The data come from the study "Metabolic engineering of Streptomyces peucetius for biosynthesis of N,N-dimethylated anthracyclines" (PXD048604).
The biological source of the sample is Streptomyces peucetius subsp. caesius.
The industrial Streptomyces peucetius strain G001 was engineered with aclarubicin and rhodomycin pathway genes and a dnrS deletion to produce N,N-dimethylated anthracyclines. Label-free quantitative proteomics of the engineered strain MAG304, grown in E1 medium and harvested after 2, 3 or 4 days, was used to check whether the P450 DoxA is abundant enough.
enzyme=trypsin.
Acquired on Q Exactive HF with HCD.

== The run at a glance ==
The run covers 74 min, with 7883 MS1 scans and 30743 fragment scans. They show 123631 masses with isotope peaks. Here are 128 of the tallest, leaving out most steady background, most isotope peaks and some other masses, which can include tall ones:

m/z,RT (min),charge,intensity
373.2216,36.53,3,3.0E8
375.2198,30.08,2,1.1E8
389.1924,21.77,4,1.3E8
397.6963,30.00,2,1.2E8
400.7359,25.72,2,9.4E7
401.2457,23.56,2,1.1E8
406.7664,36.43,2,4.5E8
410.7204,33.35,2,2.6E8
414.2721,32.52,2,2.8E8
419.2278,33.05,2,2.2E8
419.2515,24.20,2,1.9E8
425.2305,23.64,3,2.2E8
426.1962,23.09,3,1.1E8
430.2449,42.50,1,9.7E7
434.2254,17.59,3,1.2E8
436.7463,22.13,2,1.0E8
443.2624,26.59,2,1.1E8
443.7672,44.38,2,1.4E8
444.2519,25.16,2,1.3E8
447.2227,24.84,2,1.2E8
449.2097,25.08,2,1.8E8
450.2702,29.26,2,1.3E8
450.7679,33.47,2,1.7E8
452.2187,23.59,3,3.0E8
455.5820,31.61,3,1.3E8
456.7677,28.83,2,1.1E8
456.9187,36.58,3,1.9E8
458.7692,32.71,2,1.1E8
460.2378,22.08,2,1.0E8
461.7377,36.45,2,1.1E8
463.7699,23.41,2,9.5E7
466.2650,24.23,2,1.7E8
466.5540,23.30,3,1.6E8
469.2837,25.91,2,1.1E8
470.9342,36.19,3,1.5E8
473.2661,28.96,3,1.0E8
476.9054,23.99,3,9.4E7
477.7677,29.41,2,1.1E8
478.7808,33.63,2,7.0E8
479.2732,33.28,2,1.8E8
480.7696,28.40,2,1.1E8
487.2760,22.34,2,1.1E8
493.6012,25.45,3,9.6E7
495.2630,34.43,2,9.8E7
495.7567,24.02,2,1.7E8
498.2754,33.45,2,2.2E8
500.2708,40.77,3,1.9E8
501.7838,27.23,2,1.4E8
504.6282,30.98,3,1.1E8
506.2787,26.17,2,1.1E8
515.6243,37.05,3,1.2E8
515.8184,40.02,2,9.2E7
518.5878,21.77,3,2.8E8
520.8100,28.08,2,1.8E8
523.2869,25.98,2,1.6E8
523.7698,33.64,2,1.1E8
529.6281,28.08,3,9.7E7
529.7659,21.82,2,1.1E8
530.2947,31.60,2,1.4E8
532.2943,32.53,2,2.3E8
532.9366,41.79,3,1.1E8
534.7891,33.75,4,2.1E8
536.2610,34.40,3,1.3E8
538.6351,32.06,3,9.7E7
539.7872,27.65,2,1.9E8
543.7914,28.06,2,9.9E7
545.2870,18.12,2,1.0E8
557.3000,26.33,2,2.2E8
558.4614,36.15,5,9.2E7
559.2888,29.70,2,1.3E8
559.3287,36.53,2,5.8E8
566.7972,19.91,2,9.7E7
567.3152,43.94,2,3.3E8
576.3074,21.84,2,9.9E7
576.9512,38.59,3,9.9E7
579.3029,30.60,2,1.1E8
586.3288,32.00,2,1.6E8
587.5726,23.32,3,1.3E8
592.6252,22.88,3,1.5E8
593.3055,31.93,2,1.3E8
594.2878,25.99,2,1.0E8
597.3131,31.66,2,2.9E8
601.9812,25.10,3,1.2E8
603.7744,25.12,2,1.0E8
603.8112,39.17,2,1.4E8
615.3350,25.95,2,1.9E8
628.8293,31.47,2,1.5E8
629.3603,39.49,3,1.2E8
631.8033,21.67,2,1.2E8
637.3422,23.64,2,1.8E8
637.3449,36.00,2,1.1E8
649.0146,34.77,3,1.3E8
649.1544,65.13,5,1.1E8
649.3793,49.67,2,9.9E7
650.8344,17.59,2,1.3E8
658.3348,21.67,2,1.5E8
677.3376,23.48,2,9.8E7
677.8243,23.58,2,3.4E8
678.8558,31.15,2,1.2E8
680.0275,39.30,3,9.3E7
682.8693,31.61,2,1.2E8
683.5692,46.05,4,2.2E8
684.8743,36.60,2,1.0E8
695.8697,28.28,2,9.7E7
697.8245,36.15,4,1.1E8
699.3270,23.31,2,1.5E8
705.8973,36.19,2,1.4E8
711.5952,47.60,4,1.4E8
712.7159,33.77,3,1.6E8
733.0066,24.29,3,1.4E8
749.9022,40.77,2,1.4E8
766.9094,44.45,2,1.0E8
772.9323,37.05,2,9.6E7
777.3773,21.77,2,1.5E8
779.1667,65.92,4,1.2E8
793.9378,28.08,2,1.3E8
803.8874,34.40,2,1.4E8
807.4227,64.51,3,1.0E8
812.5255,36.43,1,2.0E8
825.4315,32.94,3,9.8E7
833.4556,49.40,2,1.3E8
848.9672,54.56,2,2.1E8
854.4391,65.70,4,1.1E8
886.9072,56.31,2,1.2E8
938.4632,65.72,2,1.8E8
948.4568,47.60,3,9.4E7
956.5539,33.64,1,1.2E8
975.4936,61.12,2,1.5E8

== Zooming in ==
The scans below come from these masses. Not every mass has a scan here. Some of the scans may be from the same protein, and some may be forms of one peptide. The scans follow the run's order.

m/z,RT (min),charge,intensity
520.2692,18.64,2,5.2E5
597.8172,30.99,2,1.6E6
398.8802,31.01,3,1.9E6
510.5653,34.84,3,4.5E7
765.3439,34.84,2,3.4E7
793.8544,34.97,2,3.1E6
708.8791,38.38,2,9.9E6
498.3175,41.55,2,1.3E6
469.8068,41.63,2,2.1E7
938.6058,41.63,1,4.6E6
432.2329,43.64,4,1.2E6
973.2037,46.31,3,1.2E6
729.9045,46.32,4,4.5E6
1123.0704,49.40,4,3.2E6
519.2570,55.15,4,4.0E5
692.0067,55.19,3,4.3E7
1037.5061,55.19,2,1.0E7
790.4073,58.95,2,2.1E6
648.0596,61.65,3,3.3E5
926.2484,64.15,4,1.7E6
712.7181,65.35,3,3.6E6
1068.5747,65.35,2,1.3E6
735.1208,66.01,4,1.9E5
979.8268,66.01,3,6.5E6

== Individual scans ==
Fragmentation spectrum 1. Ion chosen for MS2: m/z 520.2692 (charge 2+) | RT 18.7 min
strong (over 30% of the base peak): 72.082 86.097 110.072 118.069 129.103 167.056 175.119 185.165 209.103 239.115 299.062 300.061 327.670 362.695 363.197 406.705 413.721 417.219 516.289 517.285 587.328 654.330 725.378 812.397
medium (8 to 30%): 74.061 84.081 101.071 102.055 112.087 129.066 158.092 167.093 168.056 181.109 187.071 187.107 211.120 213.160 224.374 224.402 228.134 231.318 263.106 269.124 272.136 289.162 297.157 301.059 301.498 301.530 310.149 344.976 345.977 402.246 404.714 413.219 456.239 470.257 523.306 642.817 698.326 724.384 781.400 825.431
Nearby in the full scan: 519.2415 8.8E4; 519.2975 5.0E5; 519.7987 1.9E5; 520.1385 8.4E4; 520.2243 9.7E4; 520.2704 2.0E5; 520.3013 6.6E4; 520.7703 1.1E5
Sequences that fit:
1) AGVSAHDINR (secure)
Protein: Ribonuclease Z (rnz, A0ABY6I506)
Explained peaks: Imm-V (72.082), Imm-L/I (86.097), a2 (101.071), Imm-H (110.072), Imm-R-NH3 (112.087), b2 (129.066), y1-NH3 (158.092), y1 (175.119), b3 (228.134), y2-NH3 (272.136), y2 (289.162), b4-H2O (297.157), y5²⁺ (327.670), y3 (402.246), y7²⁺ (406.705), y8²⁺ (456.239), y5 (654.330), y7 (812.397)
Apparently also in the isolation window: VLTHAVGANR, charge 2, m/z 519.30; its peaks: b2 (213.160), y4 (417.219), y5 (516.289), y6 (587.328), y7 (724.384), y8 (825.431)

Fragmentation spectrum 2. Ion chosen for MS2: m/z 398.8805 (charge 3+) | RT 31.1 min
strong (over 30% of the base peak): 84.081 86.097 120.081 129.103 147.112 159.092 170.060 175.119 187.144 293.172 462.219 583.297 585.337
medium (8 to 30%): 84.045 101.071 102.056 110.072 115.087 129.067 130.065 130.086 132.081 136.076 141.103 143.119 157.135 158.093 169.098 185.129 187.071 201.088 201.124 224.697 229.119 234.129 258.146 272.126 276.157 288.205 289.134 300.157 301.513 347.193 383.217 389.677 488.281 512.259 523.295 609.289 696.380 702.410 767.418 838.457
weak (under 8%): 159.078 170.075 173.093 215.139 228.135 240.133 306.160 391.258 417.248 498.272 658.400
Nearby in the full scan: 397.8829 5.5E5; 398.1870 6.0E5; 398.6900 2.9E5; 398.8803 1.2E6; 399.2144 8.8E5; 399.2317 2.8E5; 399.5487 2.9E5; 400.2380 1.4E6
Sequences that fit:
1) GAVEAAIAEAHR (secure)
Explained peaks: Imm-E-H2O (84.045), Imm-L/I (86.097), a2 (101.071), Imm-E (102.056), Imm-H (110.072), b2 (129.067), y1-NH3 (158.093), y1 (175.119), b3 (228.135), internal EAA (272.126), internal AVE (300.157), y3 (383.217), y4 (512.259), y5 (583.297), y6 (696.380), y7 (767.418), y8 (838.457)

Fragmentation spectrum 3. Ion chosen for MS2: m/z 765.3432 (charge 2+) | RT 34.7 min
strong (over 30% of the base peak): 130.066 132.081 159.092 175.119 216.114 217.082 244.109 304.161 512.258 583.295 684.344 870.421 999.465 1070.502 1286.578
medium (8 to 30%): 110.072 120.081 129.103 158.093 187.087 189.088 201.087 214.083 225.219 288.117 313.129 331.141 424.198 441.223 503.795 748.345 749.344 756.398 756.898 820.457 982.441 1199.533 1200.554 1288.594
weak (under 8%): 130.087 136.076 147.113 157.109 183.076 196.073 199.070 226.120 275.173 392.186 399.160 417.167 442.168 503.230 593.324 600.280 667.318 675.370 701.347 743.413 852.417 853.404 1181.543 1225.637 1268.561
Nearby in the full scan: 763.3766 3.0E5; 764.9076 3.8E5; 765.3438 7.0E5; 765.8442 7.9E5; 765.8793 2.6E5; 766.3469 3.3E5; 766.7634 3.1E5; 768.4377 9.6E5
Sequences that fit:
1) GWSEAEWTAAHER (secure)
Explained peaks: Imm-H (110.072), y1-H2O (157.109), y1-NH3 (158.093), Imm-W (159.092), y1 (175.119), internal EA-H2O (183.076), internal SE-CO (189.088), internal SE-H2O (199.070), internal EA (201.087), a2 (216.114), internal SE (217.082), b2 (244.109), internal SEA (288.117), y2 (304.161), b3-H2O (313.129), b3 (331.141), y3-NH3 (424.198), y3 (441.223), b4-H2O (442.168), y4 (512.258), y5 (583.295), y10²⁺ (600.280), y6-NH3 (667.318), y6 (684.344), y7-H2O (852.417), y7-NH3 (853.404), y7 (870.421), y8-NH3 (982.441), y8 (999.465), y9 (1070.502), y10-H2O (1181.543), y10 (1199.533), y11-H2O (1268.561), y11 (1286.578)

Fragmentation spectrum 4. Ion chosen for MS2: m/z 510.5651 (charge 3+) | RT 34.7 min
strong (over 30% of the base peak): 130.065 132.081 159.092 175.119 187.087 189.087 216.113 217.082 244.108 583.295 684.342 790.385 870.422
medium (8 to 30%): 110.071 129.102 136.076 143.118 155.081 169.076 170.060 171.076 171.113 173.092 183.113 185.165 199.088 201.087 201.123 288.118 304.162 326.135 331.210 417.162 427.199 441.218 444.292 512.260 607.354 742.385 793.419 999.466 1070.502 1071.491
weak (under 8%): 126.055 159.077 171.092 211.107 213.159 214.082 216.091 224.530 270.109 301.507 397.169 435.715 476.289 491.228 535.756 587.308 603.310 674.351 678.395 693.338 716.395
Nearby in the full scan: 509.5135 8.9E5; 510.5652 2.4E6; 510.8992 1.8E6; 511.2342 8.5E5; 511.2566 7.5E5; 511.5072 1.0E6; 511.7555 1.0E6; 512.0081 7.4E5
The same neutral mass as scan 3, at another charge and at about the same time. Shared peaks include that scan's y2, y3, y4, y5, y6, y7, y8 and y9.
Sequences that fit:
1) GWSEAEWTAAHER (secure)
Explained peaks: Imm-H (110.071), internal TA-H2O (155.081), Imm-W (159.092), internal TA (173.092), y1 (175.119), internal SE-CO (189.087), internal EA (201.087), a2 (216.113), internal SE (217.082), b2 (244.108), internal SEA-H2O (270.109), internal SEA (288.118), y2 (304.162), internal SEAE (417.162), y7-NH3²⁺ (427.199), y7²⁺ (435.715), y3 (441.218), y8-H2O²⁺ (491.228), y4 (512.260), y9²⁺ (535.756), y5 (583.295), y6 (684.342), y7 (870.422), y8 (999.466), y9 (1070.502)

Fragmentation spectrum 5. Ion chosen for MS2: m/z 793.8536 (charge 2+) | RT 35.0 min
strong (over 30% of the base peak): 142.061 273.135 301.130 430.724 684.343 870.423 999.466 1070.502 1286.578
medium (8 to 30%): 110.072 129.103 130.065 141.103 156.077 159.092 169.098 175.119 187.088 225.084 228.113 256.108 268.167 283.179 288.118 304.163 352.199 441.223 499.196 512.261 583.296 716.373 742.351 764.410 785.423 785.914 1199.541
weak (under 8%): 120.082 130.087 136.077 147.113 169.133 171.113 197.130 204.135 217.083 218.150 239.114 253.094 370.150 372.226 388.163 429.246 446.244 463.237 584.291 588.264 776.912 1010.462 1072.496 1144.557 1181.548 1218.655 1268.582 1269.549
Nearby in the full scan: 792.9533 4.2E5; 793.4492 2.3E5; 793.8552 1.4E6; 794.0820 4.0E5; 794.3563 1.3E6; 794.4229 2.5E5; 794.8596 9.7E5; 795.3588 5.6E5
Relative to scan 4, this peptide measures about 57.02 Da heavier. Recurring here: scan 4's y2, y3, y4, y5, y6, y7, y8 and y9. Shifted by that mass: scan 4's b2 to 301.130.
Sequences that fit:
1) [Carbamidomethyl]-GWSEAEWTAAHER (uncertain)
Explained peaks: Imm-H (110.072), Imm-W (159.092), y1 (175.119), internal SE (217.083), a2 (273.135), internal SEA (288.118), b2 (301.130), y2 (304.163), b3-H2O (370.150), b3 (388.163), y3 (441.223), b4-H2O (499.196), y4 (512.261), y5 (583.296), y6 (684.343), y7 (870.423), y8 (999.466), y9 (1070.502), y10 (1199.541), y11-NH3 (1269.549), y11 (1286.578)

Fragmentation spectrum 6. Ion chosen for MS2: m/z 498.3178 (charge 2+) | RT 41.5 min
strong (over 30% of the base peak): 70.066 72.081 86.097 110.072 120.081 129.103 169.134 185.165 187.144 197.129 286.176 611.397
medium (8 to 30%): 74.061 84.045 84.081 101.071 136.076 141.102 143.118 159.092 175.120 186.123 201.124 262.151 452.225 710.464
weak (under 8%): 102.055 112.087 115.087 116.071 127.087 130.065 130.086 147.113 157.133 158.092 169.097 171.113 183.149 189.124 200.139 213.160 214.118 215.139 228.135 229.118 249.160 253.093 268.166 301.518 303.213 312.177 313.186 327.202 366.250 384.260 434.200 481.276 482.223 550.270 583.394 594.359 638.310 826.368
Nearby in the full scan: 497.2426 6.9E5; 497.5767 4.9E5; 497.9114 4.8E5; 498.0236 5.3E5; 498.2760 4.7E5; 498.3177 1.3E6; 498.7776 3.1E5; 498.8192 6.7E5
Sequences that fit:
1) [Carbamidomethyl]-KVVNIVPVA (favoured)
2) K[Carbamidomethyl]VVNIVPVA (outside chance)
Protein: Large ribosomal subunit protein bL27 (rpmA, A0ABY6I7Z9)
Explained peaks, taking the likeliest candidate: Imm-P (70.066), Imm-V (72.081), Imm-K-NH3 (84.081), Imm-L/I (86.097), y2-H2O (171.113), b1 (186.123), y2 (189.124), b2-NH3 (268.166), y3 (286.176), internal VVN (313.186), internal VNI (327.202), b3-H2O (366.250), b3 (384.260), b4-NH3 (481.276), a5 (583.394), b5-NH3 (594.359), b5 (611.397), b6 (710.464)

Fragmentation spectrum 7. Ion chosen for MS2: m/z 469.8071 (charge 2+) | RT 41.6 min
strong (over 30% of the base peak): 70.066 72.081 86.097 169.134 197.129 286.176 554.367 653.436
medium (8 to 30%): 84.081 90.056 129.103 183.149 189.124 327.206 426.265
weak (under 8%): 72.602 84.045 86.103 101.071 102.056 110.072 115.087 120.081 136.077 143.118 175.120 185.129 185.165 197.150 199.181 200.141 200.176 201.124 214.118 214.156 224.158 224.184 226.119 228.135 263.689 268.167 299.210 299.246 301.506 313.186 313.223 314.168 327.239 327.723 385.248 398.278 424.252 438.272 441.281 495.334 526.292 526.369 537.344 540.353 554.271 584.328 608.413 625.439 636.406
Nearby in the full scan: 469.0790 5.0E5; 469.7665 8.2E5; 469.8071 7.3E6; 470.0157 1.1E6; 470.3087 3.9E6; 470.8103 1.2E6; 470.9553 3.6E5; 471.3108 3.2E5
Sequences that fit:
1) KVVNIVPVA (secure)
Protein: Large ribosomal subunit protein bL27 (rpmA, A0ABY6I7Z9)
Explained peaks: Imm-P (70.066), Imm-V (72.081), Imm-K-NH3 (84.081), Imm-L/I (86.097), y1 (90.056), internal VP-CO (169.134), y2 (189.124), internal VP (197.129), internal NI-CO (200.141), a2 (200.176), internal VN (214.118), internal NI (228.135), y3-H2O (268.167), y3 (286.176), a3 (299.246), internal VVN (313.186), internal VNI (327.206), b3 (327.239), y4 (385.248), b4-NH3 (424.252), b4 (441.281), a5 (526.369), b5-NH3 (537.344), b5 (554.367), a6 (625.439), b6-NH3 (636.406), b6 (653.436)

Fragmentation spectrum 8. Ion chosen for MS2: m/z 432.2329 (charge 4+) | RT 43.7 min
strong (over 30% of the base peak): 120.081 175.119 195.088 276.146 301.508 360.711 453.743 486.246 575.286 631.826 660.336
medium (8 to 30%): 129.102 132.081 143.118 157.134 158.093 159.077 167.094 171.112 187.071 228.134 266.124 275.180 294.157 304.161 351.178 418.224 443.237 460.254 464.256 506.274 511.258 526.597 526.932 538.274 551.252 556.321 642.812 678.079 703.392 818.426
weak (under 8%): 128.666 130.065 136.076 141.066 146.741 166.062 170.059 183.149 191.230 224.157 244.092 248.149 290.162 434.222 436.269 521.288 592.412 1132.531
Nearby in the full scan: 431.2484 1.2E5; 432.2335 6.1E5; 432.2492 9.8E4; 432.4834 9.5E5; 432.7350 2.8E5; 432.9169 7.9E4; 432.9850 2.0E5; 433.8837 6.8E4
Sequences that fit:
1) LGVHGLGADADFLRER (favoured)
2) IGVHGLGADADFLRER (outside chance)
Explained peaks, taking the likeliest candidate: Imm-F (120.081), a2 (143.118), y1-NH3 (158.093), internal AD-CO (159.077), b2 (171.112), y1 (175.119), internal AD (187.071), internal HG (195.088), internal GLG (228.134), internal GAD (244.092), internal GVH (294.157), y2 (304.161), internal GVHG (351.178), y5²⁺ (360.711), y6²⁺ (418.224), a5 (436.269), y3-NH3 (443.237), y7²⁺ (453.743), b5 (464.256), y13³⁺ (486.246), y8²⁺ (511.258), y15³⁺ (538.274), y4-NH3 (556.321), y10²⁺ (575.286), y11²⁺ (631.826), y12²⁺ (660.336), y5-NH3 (703.392), y10-NH3 (1132.531)

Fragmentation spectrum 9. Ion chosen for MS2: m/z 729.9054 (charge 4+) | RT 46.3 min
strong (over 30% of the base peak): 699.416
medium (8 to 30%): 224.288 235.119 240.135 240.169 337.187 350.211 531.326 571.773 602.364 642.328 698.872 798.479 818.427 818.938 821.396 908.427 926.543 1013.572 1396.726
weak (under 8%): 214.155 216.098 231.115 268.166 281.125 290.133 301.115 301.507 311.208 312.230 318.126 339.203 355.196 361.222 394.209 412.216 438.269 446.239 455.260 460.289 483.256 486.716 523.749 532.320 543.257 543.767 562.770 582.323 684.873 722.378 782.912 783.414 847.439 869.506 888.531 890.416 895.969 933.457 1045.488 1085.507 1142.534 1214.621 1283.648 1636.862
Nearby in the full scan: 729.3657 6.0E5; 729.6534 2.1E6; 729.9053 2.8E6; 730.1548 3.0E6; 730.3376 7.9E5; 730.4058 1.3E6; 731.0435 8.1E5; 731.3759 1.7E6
Sequences that fit:
1) VVLPHDAHATQNIPAAPGISGAVPAAVVSR isolated at M+1 (probable)
Explained peaks: internal SGA (216.098), internal PH (235.119), internal PAA (240.135), internal PGI (268.166), b3 (312.230), internal PAAP (337.187), internal APGI (339.203), y7²⁺ (350.211), internal PGIS (355.196), y3 (361.222), internal PAAPG (394.209), internal PGISG (412.216), internal PAAVV (438.269), y10-NH3²⁺ (455.260), y4 (460.289), internal PGISGA (483.256), y5 (531.326), y6 (602.364), b12²⁺ (642.328), b13²⁺ (698.872), y7 (699.416), b15²⁺ (782.912), b15²⁺+i (783.414), y8 (798.479), b16²⁺ (818.427), y9 (869.506), y10 (926.543), y11 (1013.572), b12 (1283.648), b13 (1396.726)

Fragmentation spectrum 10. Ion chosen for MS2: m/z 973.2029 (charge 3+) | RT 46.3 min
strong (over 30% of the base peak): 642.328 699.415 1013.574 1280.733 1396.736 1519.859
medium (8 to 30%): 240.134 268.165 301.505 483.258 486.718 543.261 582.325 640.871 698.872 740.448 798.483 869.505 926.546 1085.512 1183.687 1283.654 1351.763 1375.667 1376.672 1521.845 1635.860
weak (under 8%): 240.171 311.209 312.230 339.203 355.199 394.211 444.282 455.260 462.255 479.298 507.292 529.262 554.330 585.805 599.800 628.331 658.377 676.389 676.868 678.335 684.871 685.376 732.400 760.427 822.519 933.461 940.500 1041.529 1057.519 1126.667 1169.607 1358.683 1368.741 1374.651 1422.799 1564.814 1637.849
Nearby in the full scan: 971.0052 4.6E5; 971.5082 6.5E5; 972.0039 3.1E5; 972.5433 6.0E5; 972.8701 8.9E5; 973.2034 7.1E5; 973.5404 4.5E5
Sequences that fit:
1) VVLPHDAHATQNIPAAPGISGAVPAAVVSR isolated at M+2 (secure)
Explained peaks: internal PAA (240.134), internal PGI (268.165), b3 (312.230), internal APGI (339.203), internal PGIS (355.199), internal PAAPG (394.211), y10-NH3²⁺ (455.260), internal PGISGA (483.258), y11²⁺ (507.292), y14²⁺ (640.871), b12²⁺ (642.328), y15²⁺ (676.389), b13²⁺ (698.872), y7 (699.415), b7 (732.400), y17²⁺ (760.427), y8 (798.483), y9 (869.505), y10 (926.546), b9 (940.500), y11 (1013.574), b10 (1041.529), y12 (1126.667), b11 (1169.607), y13 (1183.687), y14 (1280.733), b12 (1283.654), y15 (1351.763), a13 (1368.741), b13 (1396.736), y16 (1422.799), y17 (1519.859), b15 (1564.814), b16 (1635.860)

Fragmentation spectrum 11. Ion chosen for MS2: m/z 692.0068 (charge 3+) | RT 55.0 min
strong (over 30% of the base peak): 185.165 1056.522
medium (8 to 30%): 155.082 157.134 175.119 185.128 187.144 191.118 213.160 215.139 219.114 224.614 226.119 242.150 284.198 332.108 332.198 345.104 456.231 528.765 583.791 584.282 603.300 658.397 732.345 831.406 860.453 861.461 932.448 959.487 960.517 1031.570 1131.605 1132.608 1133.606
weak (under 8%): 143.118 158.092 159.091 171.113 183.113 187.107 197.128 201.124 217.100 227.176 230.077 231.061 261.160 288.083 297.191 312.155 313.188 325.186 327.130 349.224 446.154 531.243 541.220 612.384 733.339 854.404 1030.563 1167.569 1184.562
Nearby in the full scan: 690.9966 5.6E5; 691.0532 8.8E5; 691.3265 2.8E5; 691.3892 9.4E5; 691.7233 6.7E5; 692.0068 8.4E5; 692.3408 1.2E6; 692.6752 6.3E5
Sequences that fit:
1) GGDDTLFALQPGAVEFGSHR (secure)
Protein: Large ribosomal subunit protein bL27 (rpmA, A0ABY6I7Z9)
Explained peaks: y1-NH3 (158.092), y1 (175.119), internal PGA (226.119), b3 (230.077), internal GDD (288.083), internal ALQ (313.188), internal PGAV (325.186), internal DDT (332.108), internal LFA (332.198), b4 (345.104), b5 (446.154), y4 (456.231), y10²⁺ (528.765), y11-H2O²⁺ (583.791), y11-NH3²⁺ (584.282), y5 (603.300), y6 (732.345), y7 (831.406), y10 (1056.522)

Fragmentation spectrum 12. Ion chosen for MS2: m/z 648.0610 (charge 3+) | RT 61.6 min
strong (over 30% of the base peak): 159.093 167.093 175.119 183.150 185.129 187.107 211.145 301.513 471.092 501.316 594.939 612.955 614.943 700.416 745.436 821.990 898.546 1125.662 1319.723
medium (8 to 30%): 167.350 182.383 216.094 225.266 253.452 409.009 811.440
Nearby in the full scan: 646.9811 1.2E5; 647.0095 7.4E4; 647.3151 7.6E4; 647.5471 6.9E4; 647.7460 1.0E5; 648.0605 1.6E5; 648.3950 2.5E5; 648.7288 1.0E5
Sequences that fit: unidentified

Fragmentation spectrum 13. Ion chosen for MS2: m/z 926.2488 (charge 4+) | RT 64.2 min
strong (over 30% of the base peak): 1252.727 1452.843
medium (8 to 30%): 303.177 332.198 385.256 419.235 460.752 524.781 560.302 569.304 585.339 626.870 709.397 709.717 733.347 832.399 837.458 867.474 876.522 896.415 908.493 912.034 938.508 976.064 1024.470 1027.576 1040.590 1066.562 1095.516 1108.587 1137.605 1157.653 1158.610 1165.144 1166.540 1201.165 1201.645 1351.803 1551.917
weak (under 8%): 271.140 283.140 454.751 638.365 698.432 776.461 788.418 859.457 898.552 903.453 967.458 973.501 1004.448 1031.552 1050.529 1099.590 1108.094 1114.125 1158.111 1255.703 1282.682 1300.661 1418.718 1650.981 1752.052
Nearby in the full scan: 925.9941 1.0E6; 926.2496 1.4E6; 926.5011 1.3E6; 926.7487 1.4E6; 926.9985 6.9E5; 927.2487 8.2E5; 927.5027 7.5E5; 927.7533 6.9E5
Sequences that fit:
1) AGTPVDRVAAQAYSSFEQATVVTVPKETVLAEPIR isolated at M+1 (secure)
Explained peaks: internal AAQ (271.140), y3 (385.256), b10-H2O²⁺ (460.752), b11-H2O²⁺ (524.781), b12-H2O²⁺ (560.302), b12²⁺ (569.304), y5 (585.339), y11²⁺ (626.870), internal PVDRVA (638.365), y6 (698.432), y14²⁺ (776.461), b9 (867.474), y16²⁺ (876.522), y8 (898.552), y17²⁺ (912.034), b10 (938.508), y18²⁺ (976.064), y9 (1027.576), y19²⁺ (1040.590), b11 (1066.562), y20²⁺ (1114.125), b12 (1137.605), y21²⁺ (1157.653), y22²⁺ (1201.165), y11 (1252.727), y23²⁺ (1282.682), b13 (1300.661), y12 (1351.803), y13 (1452.843), y14 (1551.917), y15 (1650.981), y16 (1752.052)

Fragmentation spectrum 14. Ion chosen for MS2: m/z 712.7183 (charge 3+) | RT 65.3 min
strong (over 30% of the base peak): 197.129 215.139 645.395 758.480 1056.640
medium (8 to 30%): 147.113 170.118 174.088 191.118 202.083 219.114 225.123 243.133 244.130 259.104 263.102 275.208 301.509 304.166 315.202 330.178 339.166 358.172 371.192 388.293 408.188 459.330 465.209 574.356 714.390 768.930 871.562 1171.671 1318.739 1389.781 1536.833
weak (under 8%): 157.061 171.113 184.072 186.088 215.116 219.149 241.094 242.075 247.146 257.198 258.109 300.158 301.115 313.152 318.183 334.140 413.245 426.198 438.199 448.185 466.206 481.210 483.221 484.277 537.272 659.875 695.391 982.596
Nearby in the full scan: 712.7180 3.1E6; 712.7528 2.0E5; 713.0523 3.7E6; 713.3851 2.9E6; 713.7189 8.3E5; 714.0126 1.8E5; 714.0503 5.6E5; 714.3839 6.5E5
Sequences that fit:
1) EINSGVFAFDGQLLADALKK (secure)
Explained peaks: y1 (147.113), internal NS-CO (174.088), internal NS-H2O (184.072), internal GQ (186.088), internal FA-CO (191.118), internal NS (202.083), a2 (215.139), internal FA (219.114), internal VF-CO (219.149), b2-H2O (225.123), internal NSG-H2O (241.094), b2 (243.133), internal SGV (244.130), internal VF (247.146), y2-H2O (257.198), internal ADA (258.109), internal NSG (259.104), internal FD (263.102), y2 (275.208), internal LAD (300.158), internal DGQ (301.115), internal GVF (304.166), internal VFA (318.183), internal AFD (334.140), b3-H2O (339.166), internal NSGV (358.172), internal LADA (371.192), y3 (388.293), b4-H2O (426.198), internal FDGQ (448.185), y4 (459.330), internal FAFD (481.210), b5-H2O (483.221), y5 (574.356), y6 (645.395), y12²⁺ (659.875), y13²⁺ (695.391), y7 (758.480), y14²⁺ (768.930), y8 (871.562), y9-NH3 (982.596), y10 (1056.640), y11 (1171.671), y12 (1318.739), y13 (1389.781), y14 (1536.833)

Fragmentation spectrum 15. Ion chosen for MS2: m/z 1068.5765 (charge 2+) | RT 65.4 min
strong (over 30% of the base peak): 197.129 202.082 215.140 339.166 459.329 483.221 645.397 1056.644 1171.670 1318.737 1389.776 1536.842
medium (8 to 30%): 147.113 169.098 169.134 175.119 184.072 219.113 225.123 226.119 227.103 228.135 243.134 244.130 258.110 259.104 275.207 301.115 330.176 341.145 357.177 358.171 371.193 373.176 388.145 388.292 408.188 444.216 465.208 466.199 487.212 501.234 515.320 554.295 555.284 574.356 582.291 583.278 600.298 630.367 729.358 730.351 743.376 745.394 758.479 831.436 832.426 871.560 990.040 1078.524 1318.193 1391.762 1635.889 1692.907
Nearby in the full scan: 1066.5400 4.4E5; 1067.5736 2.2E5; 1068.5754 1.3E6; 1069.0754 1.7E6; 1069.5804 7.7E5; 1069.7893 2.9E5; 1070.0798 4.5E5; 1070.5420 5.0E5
Same neutral mass as scan 14, in a different charge state and at about the same time. Recurring here: that scan's y6, y7, y8, y10, y11, y12, y13 and y14.
Sequences that fit:
1) EINSGVFAFDGQLLADALKK (secure)
Explained peaks: y1 (147.113), internal NS-H2O (184.072), internal NS (202.082), a2 (215.140), internal FA (219.113), b2-H2O (225.123), internal SGV-H2O (226.119), internal IN (228.135), b2 (243.134), internal SGV (244.130), internal ADA (258.110), internal NSG (259.104), y2 (275.207), internal DGQ (301.115), b3-H2O (339.166), b3 (357.177), internal NSGV (358.171), internal LADA (371.193), y3 (388.292), y4 (459.329), b5-H2O (483.221), b5 (501.234), y5 (574.356), b6-H2O (582.291), b6-NH3 (583.278), b6 (600.298), y6 (645.397), b7-H2O (729.358), y7 (758.479), y8 (871.560), y10 (1056.644), y11 (1171.670), y12 (1318.737), y13 (1389.776), y14 (1536.842)

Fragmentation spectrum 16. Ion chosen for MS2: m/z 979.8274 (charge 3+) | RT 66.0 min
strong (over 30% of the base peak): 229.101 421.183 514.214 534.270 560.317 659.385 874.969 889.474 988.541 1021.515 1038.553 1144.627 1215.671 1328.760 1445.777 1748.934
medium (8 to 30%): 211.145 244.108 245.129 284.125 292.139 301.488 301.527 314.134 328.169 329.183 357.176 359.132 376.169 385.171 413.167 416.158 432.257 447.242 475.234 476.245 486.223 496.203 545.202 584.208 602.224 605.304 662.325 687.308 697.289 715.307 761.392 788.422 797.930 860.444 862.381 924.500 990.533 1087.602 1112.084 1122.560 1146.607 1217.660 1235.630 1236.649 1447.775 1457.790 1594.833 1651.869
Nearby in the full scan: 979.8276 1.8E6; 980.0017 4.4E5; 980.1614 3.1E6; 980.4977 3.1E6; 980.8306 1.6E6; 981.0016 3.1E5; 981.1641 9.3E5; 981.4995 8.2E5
Sequences that fit:
1) DGWGEGIFPMVPGHEIAGVVTEVGAGVTR (secure)
Explained peaks: internal PM (229.101), internal GW (244.108), internal FP (245.129), internal PGH (292.139), internal PMV (328.169), internal AGVT (329.183), internal GEGI (357.176), b3 (359.132), internal FPM (376.169), b4 (416.158), internal PGHE (421.183), y4 (432.257), internal FPMV (475.234), internal PGHEI (534.270), b5 (545.202), y6 (560.317), b6-H2O (584.208), b6 (602.224), internal PGHEIA (605.304), y7 (659.385), a7 (687.308), b7-H2O (697.289), b7 (715.307), y8 (788.422), y16²⁺ (797.930), y26³⁺ (860.444), b8 (862.381), y18²⁺ (874.969), y9 (889.474), y19²⁺ (924.500), y10 (988.541), y21²⁺ (1038.553), y11 (1087.602), y22²⁺ (1112.084), y12 (1144.627), y13 (1215.671), y14 (1328.760), y15 (1457.790), y16 (1594.833), y17 (1651.869), y18 (1748.934)

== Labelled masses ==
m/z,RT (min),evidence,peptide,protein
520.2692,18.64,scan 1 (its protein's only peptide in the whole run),AGVSAHDINR,rnz (rests on one peptide)
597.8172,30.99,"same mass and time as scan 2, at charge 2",GAVEAAIAEAHR,-
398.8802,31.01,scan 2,GAVEAAIAEAHR,-
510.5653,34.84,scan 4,GWSEAEWTAAHER,-
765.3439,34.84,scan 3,GWSEAEWTAAHER,-
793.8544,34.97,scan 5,[Carbamidomethyl]-GWSEAEWTAAHER (uncertain),-
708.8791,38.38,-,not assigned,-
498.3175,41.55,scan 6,[Carbamidomethyl]-KVVNIVPVA (site uncertain),rpmA
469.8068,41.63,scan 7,KVVNIVPVA,rpmA
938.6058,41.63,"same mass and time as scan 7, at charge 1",KVVNIVPVA,rpmA
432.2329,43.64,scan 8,LGVHGLGADADFLRER (I or L uncertain),-
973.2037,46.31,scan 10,VVLPHDAHATQNIPAAPGISGAVPAAVVSR isolated at M+2,-
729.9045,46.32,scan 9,VVLPHDAHATQNIPAAPGISGAVPAAVVSR isolated at M+1,-
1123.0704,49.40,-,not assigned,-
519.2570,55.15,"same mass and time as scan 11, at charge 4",GGDDTLFALQPGAVEFGSHR,rpmA
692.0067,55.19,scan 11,GGDDTLFALQPGAVEFGSHR,rpmA
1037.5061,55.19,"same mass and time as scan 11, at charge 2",GGDDTLFALQPGAVEFGSHR,rpmA
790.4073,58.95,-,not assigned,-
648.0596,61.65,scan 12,not assigned,-
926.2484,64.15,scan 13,AGTPVDRVAAQAYSSFEQATVVTVPKETVLAEPIR isolated at M+1,-
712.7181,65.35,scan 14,EINSGVFAFDGQLLADALKK,-
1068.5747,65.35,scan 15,EINSGVFAFDGQLLADALKK,-
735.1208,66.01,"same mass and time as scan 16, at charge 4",DGWGEGIFPMVPGHEIAGVVTEVGAGVTR,-
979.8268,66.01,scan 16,DGWGEGIFPMVPGHEIAGVVTEVGAGVTR,-

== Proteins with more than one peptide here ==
- Scans 6, 7 and 11: 2 peptides of Large ribosomal subunit protein bL27 (rpmA, A0ABY6I7Z9). These scans cover residues 54-73 and 76-84 of its 84 residues.